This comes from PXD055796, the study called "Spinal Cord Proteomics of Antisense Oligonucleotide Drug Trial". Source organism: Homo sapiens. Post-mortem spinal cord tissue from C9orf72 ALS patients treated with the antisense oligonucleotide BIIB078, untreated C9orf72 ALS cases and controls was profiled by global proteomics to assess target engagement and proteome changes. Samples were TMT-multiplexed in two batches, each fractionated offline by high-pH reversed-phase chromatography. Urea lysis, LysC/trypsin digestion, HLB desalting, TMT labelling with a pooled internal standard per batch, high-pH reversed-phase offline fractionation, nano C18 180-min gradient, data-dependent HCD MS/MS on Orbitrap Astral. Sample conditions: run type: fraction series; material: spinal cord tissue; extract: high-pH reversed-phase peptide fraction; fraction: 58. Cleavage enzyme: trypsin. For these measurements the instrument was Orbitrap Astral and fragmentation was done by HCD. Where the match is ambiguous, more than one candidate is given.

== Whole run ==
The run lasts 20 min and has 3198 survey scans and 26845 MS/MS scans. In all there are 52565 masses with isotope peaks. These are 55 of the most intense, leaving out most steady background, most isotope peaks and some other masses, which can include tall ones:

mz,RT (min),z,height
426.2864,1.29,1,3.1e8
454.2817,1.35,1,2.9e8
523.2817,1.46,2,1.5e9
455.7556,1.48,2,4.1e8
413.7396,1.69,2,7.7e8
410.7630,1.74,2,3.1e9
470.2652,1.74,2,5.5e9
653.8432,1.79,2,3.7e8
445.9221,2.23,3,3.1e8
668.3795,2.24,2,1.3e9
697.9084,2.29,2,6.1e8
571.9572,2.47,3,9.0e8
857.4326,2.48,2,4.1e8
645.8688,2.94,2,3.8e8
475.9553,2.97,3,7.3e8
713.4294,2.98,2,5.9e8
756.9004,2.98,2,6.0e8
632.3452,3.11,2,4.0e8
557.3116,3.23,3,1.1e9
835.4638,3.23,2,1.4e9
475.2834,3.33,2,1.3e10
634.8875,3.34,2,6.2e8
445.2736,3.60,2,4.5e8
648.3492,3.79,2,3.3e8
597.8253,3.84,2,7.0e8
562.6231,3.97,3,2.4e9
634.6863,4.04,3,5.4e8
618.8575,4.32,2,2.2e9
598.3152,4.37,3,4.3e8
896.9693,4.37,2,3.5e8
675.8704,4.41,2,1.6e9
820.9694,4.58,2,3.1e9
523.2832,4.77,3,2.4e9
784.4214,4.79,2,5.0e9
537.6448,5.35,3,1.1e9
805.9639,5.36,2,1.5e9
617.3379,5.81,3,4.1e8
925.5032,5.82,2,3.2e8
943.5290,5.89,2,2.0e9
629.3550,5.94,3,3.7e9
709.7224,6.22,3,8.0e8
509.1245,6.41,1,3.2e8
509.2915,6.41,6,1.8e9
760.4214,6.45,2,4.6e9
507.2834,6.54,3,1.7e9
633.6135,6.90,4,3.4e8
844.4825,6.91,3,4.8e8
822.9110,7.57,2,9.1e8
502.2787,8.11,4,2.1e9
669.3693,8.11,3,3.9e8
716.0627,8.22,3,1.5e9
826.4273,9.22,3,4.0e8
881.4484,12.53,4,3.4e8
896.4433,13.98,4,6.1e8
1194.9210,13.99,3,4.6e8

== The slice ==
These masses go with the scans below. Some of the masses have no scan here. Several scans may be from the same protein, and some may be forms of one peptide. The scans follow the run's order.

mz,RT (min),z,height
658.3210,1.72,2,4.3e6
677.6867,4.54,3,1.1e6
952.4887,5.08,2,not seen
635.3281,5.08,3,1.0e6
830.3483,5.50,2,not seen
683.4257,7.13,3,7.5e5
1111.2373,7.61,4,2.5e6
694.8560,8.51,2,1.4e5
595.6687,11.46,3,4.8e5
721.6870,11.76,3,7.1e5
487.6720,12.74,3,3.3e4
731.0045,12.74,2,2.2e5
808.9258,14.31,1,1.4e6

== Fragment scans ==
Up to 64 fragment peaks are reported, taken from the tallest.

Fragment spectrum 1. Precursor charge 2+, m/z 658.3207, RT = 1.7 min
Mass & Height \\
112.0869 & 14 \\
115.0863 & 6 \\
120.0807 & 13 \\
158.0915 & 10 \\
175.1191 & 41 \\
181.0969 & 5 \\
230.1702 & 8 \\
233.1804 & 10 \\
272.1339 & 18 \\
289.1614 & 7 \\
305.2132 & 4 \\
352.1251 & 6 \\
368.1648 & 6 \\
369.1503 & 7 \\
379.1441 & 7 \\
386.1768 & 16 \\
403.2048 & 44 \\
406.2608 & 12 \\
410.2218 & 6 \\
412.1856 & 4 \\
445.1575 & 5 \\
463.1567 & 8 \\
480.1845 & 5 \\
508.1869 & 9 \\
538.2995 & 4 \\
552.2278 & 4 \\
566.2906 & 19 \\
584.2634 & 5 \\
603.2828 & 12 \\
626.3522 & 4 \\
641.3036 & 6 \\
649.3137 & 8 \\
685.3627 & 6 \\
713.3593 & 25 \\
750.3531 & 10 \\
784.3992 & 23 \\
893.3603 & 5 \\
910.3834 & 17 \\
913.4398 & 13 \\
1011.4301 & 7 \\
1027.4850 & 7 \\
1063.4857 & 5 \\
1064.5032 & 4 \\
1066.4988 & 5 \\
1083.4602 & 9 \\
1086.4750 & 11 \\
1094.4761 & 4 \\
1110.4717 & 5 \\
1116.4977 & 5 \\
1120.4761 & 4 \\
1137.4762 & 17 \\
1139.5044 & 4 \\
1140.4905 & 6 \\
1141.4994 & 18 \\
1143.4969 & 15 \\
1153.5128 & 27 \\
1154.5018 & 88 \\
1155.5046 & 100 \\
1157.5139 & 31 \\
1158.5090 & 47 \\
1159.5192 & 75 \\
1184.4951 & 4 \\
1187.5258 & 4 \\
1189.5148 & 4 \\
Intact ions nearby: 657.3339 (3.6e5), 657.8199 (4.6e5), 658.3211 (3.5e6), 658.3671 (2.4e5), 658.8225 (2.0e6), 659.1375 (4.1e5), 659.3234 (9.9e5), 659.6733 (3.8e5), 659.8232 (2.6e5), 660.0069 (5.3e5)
Suggested sequence: [+304.2071]-TC[+57.0215]FAENNR (99%)
Source protein: Contactin-1 (CNTN1, Q12860)
Annotated peaks:
imm R-NH3 112.0869
imm F 120.0807
y_1-NH3 158.0915
y_1 175.1191
y_2-NH3 272.1339
y_2 289.1614
intact tag 305.2132
C[+57.0215]FA internal 379.1441
y_3-NH3 386.1768
y_3 403.2048
b_1 406.2608
C[+57.0215]FAE internal 508.1869
a_2 538.2995
b_2 566.2906
y_5 603.2828
parent-H2O^2 649.3137
a_3 685.3627
b_3 713.3593
y_6 750.3531
b_4 784.3992
y_7-NH3 893.3603
y_7 910.3834
b_5 913.4398
b_6 1027.4850

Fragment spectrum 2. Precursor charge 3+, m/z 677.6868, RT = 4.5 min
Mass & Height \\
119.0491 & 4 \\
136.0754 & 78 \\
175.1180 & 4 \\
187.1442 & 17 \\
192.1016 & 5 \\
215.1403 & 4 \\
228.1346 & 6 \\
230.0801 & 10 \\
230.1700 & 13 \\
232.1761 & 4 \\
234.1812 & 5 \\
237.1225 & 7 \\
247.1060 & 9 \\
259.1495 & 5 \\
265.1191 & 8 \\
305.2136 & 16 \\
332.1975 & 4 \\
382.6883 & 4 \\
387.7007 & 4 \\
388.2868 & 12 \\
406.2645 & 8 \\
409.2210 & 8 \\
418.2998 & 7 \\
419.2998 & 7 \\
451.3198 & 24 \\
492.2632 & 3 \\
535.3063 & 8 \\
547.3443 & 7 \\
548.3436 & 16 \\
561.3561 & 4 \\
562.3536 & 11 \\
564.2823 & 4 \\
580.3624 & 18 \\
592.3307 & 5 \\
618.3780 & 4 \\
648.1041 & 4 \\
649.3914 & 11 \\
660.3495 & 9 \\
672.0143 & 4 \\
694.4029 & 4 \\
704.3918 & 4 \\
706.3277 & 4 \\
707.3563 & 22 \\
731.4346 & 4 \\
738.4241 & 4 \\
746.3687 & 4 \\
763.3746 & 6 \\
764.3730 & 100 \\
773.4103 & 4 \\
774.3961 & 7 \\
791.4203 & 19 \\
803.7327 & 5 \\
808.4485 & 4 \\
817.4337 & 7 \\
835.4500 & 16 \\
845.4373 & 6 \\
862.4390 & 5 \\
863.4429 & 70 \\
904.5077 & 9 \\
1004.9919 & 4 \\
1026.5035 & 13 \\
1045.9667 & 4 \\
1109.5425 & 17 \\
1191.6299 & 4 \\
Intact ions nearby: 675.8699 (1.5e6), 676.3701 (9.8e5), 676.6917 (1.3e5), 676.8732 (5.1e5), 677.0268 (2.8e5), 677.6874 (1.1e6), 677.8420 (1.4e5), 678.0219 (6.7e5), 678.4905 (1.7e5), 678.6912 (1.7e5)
Suggested sequence: [+304.2071]-TEGDGVYTLN[-17.0265]NEK[+304.2071] (60%); else [+304.2071]-TEGDGVYTLNN[-17.0265]EK[+304.2071] (15%)
Source protein: Haptoglobin (HP, P00738), if the peptide is right
Annotated peaks for the first candidate:
imm Y 136.0754
TL-CO internal 187.1442
TL internal 215.1403
YT-CO internal 237.1225
YT-H2O internal 247.1060
YT internal 265.1191
intact tag 305.2136
y_4-NH3^2 387.7007
b_1 406.2645
y_1 451.3198
b_2 535.3063
y_2-H2O 562.3536
y_2 580.3624
b_3 592.3307
parent-NH3^3 672.0143
y_3 694.4029
b_4 707.3563
b_5-H2O 746.3687
b_5 764.3730
y_4-H2O 773.4103
y_4-NH3 774.3961
y_4 791.4203
a_6 835.4500
b_6-H2O 845.4373
b_6 863.4429
y_5 904.5077
b_7 1026.5035
b_8-H2O 1109.5425

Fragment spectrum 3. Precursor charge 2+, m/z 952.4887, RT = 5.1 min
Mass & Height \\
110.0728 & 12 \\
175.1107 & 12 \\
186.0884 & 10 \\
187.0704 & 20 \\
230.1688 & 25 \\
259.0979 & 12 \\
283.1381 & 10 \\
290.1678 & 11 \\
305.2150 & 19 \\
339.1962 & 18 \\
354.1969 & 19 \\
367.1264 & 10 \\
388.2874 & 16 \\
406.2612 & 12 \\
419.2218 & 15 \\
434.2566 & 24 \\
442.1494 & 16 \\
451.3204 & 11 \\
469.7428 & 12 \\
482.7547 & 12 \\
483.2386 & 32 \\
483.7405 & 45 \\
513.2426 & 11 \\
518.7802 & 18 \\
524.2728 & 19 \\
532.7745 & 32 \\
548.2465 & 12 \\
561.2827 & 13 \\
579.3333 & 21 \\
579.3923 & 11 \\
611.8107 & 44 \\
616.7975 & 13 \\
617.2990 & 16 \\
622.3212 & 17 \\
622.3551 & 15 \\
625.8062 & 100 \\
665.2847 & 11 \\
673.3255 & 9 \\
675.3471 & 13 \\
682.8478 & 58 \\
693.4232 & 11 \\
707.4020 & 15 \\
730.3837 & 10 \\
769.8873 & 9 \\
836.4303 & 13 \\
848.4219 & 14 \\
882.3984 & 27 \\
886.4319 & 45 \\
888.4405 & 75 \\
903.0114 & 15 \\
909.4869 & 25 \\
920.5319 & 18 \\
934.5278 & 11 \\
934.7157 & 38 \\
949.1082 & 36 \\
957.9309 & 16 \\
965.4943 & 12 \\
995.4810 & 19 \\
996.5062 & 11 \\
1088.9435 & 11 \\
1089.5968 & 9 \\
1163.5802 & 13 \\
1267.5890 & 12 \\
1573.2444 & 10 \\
Suggested sequence: [+304.2071]-EMGMEISENQK[+304.2071] (90%)
Source protein: Spermatogenesis-associated protein 13 (SPATA13, Q96N96)
Annotated peaks:
intact tag 305.2150
a_1 406.2612
b_1 434.2566
y_1 451.3204
b_3 622.3212
y_3 693.4232
b_5 882.3984
y_5 909.4869
b_6 995.4810

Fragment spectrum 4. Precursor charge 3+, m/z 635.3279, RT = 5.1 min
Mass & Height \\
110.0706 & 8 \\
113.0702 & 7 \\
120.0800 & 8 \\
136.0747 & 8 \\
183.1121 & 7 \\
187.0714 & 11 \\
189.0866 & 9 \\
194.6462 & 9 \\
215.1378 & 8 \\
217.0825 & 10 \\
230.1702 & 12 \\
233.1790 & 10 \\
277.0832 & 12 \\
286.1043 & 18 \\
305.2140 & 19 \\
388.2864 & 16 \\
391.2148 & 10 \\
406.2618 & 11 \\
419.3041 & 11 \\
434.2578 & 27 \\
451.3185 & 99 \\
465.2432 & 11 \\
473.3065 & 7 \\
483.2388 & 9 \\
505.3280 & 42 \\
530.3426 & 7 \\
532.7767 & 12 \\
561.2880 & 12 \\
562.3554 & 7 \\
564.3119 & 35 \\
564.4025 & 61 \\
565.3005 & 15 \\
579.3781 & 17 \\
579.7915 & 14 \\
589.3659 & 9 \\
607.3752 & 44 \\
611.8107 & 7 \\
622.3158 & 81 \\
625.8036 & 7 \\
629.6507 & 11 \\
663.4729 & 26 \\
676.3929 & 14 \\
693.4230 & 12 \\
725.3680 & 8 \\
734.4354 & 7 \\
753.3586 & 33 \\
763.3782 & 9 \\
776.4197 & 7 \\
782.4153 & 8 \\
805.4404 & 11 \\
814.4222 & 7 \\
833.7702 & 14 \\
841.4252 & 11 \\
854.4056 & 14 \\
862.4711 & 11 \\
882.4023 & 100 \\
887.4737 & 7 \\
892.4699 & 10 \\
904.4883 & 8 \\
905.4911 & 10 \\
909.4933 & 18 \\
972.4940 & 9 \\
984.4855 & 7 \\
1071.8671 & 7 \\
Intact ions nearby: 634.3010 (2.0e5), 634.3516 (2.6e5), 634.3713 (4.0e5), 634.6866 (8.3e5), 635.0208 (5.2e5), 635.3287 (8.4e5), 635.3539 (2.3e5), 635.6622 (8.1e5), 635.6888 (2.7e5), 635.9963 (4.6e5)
The same neutral mass as scan 3, in a different charge state and at about the same time. Shared peaks include that scan's b_1, b_3, b_5, y_1, y_3 and y_5.
Suggested sequence: [+304.2071]-EMGMEISENQK[+304.2071] (99%)
Source protein: Spermatogenesis-associated protein 13 (SPATA13, Q96N96)
Annotated peaks:
SE-CO internal 189.0866
SE internal 217.0825
intact tag 305.2140
a_1 406.2618
b_1 434.2578
y_1 451.3185
y_2-NH3 562.3554
b_2 565.3005
y_2 579.3781
b_3 622.3158
parent-NH3^3 629.6507
y_3-NH3 676.3929
y_3 693.4230
a_4 725.3680
b_4 753.3586
y_4-NH3 805.4404
a_5 854.4056
b_5 882.4023
y_5-NH3 892.4699
y_5 909.4933

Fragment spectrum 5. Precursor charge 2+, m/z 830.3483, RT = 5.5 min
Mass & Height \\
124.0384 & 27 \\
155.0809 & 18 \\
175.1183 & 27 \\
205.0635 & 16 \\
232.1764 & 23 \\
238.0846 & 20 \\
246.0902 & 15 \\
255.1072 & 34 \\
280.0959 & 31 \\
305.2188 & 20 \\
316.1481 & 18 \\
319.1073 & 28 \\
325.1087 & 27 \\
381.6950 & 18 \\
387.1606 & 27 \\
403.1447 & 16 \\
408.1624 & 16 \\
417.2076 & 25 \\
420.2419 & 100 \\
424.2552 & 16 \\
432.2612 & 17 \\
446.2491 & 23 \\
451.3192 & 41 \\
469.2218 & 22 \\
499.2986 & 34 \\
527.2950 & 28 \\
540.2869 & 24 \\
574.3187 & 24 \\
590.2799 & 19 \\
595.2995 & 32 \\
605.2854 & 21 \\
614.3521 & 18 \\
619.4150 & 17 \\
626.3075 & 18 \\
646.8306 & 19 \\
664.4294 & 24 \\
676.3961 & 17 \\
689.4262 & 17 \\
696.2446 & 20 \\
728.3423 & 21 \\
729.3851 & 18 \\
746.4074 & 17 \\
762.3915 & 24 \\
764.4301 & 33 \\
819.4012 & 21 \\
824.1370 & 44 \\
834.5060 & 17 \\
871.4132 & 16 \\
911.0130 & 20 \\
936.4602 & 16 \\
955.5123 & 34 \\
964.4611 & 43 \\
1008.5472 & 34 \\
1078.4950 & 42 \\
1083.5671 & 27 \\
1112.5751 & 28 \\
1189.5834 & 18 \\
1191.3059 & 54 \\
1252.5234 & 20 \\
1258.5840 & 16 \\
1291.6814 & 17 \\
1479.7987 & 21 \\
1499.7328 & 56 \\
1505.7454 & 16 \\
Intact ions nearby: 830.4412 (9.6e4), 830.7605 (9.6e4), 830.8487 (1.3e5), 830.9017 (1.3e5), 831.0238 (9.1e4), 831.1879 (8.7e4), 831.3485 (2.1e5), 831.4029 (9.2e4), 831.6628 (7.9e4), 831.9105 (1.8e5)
Suggested sequence: [+304.2071]-DPGMGAMGGMGGGM[+15.9949]GG (60%); else [+304.2071]-DPGMGAMGGM[+15.9949]GGGMGG (5%)
Source protein: 60 kDa heat shock protein, mitochondrial (HSPD1, P10809), if the peptide is right
Annotated peaks for the first candidate:
y_3 280.0959
y_4-H2O 319.1073
y_6-CH4SO 387.1606
b_1 420.2419
b_3 574.3187
y_9 696.2446
b_5 762.3915
a_7 936.4602
b_7 964.4611
b_9 1078.4950

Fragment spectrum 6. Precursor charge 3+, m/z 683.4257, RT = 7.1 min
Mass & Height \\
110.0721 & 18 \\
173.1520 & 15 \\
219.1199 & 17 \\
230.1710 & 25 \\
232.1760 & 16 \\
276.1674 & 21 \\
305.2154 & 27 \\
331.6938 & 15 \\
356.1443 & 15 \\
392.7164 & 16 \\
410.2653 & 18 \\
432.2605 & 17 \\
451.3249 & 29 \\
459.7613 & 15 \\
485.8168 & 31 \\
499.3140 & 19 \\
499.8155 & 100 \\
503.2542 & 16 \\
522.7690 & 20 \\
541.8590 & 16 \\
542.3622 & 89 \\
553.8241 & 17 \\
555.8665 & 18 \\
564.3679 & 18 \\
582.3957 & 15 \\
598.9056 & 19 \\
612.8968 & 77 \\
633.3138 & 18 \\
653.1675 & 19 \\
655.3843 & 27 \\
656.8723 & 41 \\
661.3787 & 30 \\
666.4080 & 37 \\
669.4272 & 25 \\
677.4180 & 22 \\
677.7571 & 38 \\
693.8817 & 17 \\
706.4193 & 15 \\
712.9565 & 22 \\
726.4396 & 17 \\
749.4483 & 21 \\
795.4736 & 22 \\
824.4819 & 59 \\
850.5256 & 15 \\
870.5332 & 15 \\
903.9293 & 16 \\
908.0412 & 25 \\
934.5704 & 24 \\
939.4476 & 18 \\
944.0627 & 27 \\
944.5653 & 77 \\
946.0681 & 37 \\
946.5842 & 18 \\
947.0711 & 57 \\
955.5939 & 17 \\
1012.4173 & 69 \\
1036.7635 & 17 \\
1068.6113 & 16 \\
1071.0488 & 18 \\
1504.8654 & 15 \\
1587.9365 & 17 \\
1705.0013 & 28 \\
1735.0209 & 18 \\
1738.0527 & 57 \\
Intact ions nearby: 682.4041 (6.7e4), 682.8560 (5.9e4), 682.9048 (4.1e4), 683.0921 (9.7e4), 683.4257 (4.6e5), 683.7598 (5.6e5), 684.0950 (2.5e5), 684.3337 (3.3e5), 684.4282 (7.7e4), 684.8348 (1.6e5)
Suggested sequence: [+304.2071]-K[+304.2071]FNILGTNTK[+304.2071] (90%)
Source protein: Signal transducer and activator of transcription 3 (STAT3, P40763)
Annotated peaks:
intact tag 305.2154
y_1 451.3249
b_3^2 499.8155
b_5^2 612.8968
y_3 666.4080
parent-H2O^3 677.4180
parent-NH3^3 677.7571
y_4-H2O 749.4483
y_5 824.4819

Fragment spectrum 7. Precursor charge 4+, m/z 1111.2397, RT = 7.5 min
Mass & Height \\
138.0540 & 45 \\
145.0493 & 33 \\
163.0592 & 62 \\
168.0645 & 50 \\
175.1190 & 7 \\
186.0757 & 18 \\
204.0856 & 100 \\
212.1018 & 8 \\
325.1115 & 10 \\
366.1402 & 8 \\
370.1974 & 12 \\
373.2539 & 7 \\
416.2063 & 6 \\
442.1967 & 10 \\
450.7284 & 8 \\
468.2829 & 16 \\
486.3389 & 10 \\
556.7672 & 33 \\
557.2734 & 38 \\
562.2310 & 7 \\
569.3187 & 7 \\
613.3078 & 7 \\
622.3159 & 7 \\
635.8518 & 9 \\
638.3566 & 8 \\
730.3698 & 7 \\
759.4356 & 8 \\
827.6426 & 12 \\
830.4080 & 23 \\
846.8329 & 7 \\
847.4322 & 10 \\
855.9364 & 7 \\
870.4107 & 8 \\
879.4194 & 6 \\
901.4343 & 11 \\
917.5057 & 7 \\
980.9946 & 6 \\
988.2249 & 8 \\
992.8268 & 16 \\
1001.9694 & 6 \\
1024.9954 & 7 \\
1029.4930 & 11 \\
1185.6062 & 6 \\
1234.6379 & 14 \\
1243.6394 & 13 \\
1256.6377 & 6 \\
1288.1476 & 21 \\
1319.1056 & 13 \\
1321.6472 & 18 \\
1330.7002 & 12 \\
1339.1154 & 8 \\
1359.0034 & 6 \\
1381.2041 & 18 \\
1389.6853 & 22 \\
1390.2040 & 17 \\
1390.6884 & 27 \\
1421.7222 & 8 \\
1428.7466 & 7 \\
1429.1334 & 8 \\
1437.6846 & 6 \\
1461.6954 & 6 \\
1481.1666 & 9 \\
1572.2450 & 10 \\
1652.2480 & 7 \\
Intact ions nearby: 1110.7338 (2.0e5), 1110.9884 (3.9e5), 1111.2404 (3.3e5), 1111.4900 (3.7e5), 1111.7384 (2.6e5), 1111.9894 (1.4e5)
Suggested sequence: [+304.2071]-YTC[+57.0215]TAQTIVDN[+1864.6342]SSASADLVVR at M+2 (90%)
Source protein: Contactin-1 (CNTN1, Q12860)
Annotated peaks:
oxonium HexNAc fragment 138.0540
oxonium HexNAc-2H2O 168.0645
y_1 175.1190
oxonium HexNAc-H2O 186.0757
oxonium HexNAc 204.0856
oxonium HexHexNAc 366.1402
y_3 373.2539
b_1 468.2829
y_4 486.3389
b_2 569.3187
y_7 759.4356
b_4 830.4080
b_5 901.4343
y_9 917.5057
b_6 1029.4930
b_8 1243.6394
Y0^2 1288.1476
Y1^2 1389.6853
y_14-NH3 1428.7466
Y3^2 1572.2450

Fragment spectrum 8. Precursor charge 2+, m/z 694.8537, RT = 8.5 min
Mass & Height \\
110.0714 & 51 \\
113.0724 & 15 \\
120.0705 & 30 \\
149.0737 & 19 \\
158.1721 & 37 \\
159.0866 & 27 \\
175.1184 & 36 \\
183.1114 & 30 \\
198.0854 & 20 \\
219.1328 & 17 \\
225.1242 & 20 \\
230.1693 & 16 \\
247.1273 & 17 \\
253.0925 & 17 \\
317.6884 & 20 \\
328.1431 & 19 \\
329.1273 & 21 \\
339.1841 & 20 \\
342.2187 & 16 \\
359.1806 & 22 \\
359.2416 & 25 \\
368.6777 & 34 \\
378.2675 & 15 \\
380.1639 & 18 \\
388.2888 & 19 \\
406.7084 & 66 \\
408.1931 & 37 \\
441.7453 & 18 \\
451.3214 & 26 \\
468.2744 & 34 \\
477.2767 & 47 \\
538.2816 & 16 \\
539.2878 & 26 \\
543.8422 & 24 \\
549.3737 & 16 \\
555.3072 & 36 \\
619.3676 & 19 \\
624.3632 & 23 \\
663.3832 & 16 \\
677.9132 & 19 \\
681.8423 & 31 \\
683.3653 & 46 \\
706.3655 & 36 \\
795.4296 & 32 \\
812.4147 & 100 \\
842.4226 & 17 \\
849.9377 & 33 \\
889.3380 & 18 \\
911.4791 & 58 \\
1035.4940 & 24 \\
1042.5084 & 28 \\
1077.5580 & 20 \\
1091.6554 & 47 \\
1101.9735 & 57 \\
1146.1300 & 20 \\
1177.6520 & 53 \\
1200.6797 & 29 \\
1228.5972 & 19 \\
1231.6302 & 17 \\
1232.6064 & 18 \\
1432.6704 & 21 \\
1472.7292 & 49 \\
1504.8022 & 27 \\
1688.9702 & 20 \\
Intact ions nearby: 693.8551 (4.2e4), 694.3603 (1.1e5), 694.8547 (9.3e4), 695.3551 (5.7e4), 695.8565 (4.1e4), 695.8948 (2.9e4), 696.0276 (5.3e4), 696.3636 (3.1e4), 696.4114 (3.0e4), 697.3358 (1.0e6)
Suggested sequence: [+304.2071]-YSQEVMQSL (99%)
Source protein: OTU domain-containing protein 7B (OTUD7B, Q6GQQ9)
Annotated peaks:
y_2 219.1328
b_1 468.2744
b_2 555.3072
b_3 683.3653
b_4 812.4147
b_5 911.4791
b_6 1042.5084

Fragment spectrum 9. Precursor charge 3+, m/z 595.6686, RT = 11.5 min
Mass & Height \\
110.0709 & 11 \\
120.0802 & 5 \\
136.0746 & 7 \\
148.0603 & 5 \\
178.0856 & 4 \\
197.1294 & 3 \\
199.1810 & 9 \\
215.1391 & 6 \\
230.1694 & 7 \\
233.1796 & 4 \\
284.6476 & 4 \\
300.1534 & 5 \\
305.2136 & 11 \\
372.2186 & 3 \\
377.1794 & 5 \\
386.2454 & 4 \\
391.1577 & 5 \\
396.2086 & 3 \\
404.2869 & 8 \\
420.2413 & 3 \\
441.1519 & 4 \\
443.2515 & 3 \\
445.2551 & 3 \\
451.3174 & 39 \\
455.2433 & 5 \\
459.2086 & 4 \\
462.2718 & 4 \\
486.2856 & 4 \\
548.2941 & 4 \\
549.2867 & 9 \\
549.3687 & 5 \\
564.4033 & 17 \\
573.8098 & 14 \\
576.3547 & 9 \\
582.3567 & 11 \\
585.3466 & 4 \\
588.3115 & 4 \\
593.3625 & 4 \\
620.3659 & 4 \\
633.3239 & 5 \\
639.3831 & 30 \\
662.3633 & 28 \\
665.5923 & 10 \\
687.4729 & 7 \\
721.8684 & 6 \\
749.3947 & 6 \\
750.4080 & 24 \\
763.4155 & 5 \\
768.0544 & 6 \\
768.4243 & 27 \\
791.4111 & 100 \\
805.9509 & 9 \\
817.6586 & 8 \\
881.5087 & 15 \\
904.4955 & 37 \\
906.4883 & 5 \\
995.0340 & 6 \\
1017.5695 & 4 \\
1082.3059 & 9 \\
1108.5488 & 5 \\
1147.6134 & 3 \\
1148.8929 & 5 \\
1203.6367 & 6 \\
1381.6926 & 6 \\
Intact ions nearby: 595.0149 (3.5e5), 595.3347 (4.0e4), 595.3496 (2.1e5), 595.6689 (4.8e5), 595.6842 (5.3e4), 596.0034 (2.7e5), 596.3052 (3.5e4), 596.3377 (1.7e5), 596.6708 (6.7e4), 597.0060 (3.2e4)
Suggested sequence: [+304.2071]-DELEIIEGMK[+304.2071] (99%)
Source protein: 60 kDa heat shock protein, mitochondrial (HSPD1, P10809)
Annotated peaks:
IEG internal 300.1534
intact tag 305.2136
b_1 420.2413
y_1 451.3174
b_2 549.2867
y_2 582.3567
y_3 639.3831
b_3 662.3633
y_4-H2O 750.4080
a_4 763.4155
y_4 768.4243
b_4 791.4111
y_5 881.5087
b_5 904.4955
b_6 1017.5695
b_8 1203.6367

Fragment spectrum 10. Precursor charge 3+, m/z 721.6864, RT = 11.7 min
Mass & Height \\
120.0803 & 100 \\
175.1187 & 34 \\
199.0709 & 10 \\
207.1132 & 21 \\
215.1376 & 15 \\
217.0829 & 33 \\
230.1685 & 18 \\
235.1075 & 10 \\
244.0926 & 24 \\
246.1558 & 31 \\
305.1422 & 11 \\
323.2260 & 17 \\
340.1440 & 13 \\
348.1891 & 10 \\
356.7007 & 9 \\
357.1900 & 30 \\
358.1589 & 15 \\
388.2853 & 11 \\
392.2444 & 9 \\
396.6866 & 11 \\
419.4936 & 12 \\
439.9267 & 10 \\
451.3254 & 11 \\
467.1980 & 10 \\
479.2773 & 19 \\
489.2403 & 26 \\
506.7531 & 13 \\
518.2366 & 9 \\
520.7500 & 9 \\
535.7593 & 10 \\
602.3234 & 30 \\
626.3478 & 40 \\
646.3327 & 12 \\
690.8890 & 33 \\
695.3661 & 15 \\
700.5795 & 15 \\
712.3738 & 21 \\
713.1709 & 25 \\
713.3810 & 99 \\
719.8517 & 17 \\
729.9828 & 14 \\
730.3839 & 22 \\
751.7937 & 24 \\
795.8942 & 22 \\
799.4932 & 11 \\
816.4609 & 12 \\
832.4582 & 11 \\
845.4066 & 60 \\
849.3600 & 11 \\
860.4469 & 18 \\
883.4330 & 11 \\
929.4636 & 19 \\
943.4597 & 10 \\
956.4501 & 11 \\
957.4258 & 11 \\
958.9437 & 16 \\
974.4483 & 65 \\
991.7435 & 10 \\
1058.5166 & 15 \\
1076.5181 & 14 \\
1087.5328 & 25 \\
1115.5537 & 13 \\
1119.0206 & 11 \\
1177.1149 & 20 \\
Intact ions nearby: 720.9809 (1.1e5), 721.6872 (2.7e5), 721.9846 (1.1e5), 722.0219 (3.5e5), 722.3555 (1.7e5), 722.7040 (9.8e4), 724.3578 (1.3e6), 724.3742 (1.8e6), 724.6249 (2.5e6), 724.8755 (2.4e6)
Suggested sequence: [+304.2071]-SSFSFSELEDQLNEAR (99%)
Source protein: Disheveled-associated activator of morphogenesis 2 (DAAM2, Q86T65)
Annotated peaks:
imm F 120.0803
y_1 175.1187
SE-H2O internal 199.0709
SF-CO internal 207.1132
SE internal 217.0829
SF internal 235.1075
DQ internal 244.0926
y_2 246.1558
y_3-H2O 357.1900
LED internal 358.1589
b_1 392.2444
b_2 479.2773
y_4 489.2403
y_9-NH3^2 535.7593
y_5 602.3234
b_3 626.3478
b_4-H2O 695.3661
y_6-H2O 712.3738
b_4 713.3810
y_6 730.3839
y_7 845.4066
b_5 860.4469
b_6-H2O 929.4636
y_8-H2O 956.4501
y_8-NH3 957.4258
y_8 974.4483
b_7-H2O 1058.5166
b_7 1076.5181
y_9 1087.5328

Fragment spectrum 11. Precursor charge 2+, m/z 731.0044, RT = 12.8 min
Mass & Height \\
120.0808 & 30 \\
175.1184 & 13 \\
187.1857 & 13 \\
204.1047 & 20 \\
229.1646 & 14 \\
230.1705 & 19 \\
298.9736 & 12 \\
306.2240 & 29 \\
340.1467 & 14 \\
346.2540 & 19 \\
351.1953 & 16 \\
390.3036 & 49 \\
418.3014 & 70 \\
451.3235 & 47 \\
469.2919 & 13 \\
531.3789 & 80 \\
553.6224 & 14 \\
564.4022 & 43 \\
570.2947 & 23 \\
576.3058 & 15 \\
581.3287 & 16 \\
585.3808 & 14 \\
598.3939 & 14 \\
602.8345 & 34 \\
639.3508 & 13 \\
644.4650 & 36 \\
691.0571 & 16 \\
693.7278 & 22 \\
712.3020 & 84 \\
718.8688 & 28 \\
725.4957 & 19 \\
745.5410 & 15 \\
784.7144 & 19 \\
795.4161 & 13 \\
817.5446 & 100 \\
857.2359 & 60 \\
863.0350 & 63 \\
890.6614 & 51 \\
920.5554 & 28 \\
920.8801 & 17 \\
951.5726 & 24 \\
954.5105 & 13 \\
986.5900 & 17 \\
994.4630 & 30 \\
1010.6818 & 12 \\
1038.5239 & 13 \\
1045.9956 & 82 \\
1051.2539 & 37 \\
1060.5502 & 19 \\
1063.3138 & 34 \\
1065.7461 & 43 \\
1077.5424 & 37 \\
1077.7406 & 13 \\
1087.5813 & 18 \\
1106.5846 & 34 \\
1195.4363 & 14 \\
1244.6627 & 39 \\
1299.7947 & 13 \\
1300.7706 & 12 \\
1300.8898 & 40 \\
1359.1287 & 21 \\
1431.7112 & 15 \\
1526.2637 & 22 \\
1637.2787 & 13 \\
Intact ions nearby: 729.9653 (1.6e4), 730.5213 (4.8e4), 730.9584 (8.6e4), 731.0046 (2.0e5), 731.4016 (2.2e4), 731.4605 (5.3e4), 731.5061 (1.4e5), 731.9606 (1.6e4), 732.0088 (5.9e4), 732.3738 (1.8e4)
Suggested sequence: [+304.2071]-LLLPGVIK[+304.2071] (95%)
Source protein: DNA ligase 3 (LIG3, P49916)
Annotated peaks:
a_1 390.3036
b_1 418.3014
y_1 451.3235
b_2 531.3789
y_2 564.4022
b_3 644.4650
y_5 817.5446
b_7 1010.6818

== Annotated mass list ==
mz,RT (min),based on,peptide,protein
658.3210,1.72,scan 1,[+304.2071]-TC[+57.0215]FAENNR,CNTN1
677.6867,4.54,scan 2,[+304.2071]-TEGDGVYTLN[-17.0265]NEK[+304.2071] (uncertain),"HP, if the peptide is right"
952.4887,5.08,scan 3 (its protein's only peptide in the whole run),[+304.2071]-EMGMEISENQK[+304.2071],SPATA13 (rests on one peptide)
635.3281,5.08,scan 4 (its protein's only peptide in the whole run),[+304.2071]-EMGMEISENQK[+304.2071],SPATA13 (rests on one peptide)
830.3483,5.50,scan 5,[+304.2071]-DPGMGAMGGMGGGM[+15.9949]GG (uncertain),"HSPD1, if the peptide is right"
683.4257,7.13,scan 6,[+304.2071]-K[+304.2071]FNILGTNTK[+304.2071],STAT3
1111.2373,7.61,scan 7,[+304.2071]-YTC[+57.0215]TAQTIVDN[+1864.6342]SSASADLVVR at M+2,CNTN1
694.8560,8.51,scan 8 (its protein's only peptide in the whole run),[+304.2071]-YSQEVMQSL,OTUD7B (rests on one peptide)
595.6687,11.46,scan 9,[+304.2071]-DELEIIEGMK[+304.2071],HSPD1
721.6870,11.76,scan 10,[+304.2071]-SSFSFSELEDQLNEAR,DAAM2
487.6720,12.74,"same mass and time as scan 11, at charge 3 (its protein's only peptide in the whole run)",[+304.2071]-LLLPGVIK[+304.2071],LIG3 (rests on one peptide)
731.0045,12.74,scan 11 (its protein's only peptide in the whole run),[+304.2071]-LLLPGVIK[+304.2071],LIG3 (rests on one peptide)
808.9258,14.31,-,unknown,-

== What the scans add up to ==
- Scans 1 and 7: 2 peptides of Contactin-1 (CNTN1, Q12860). These scans cover residues 483-490 and 581-601 of its 1018 residues.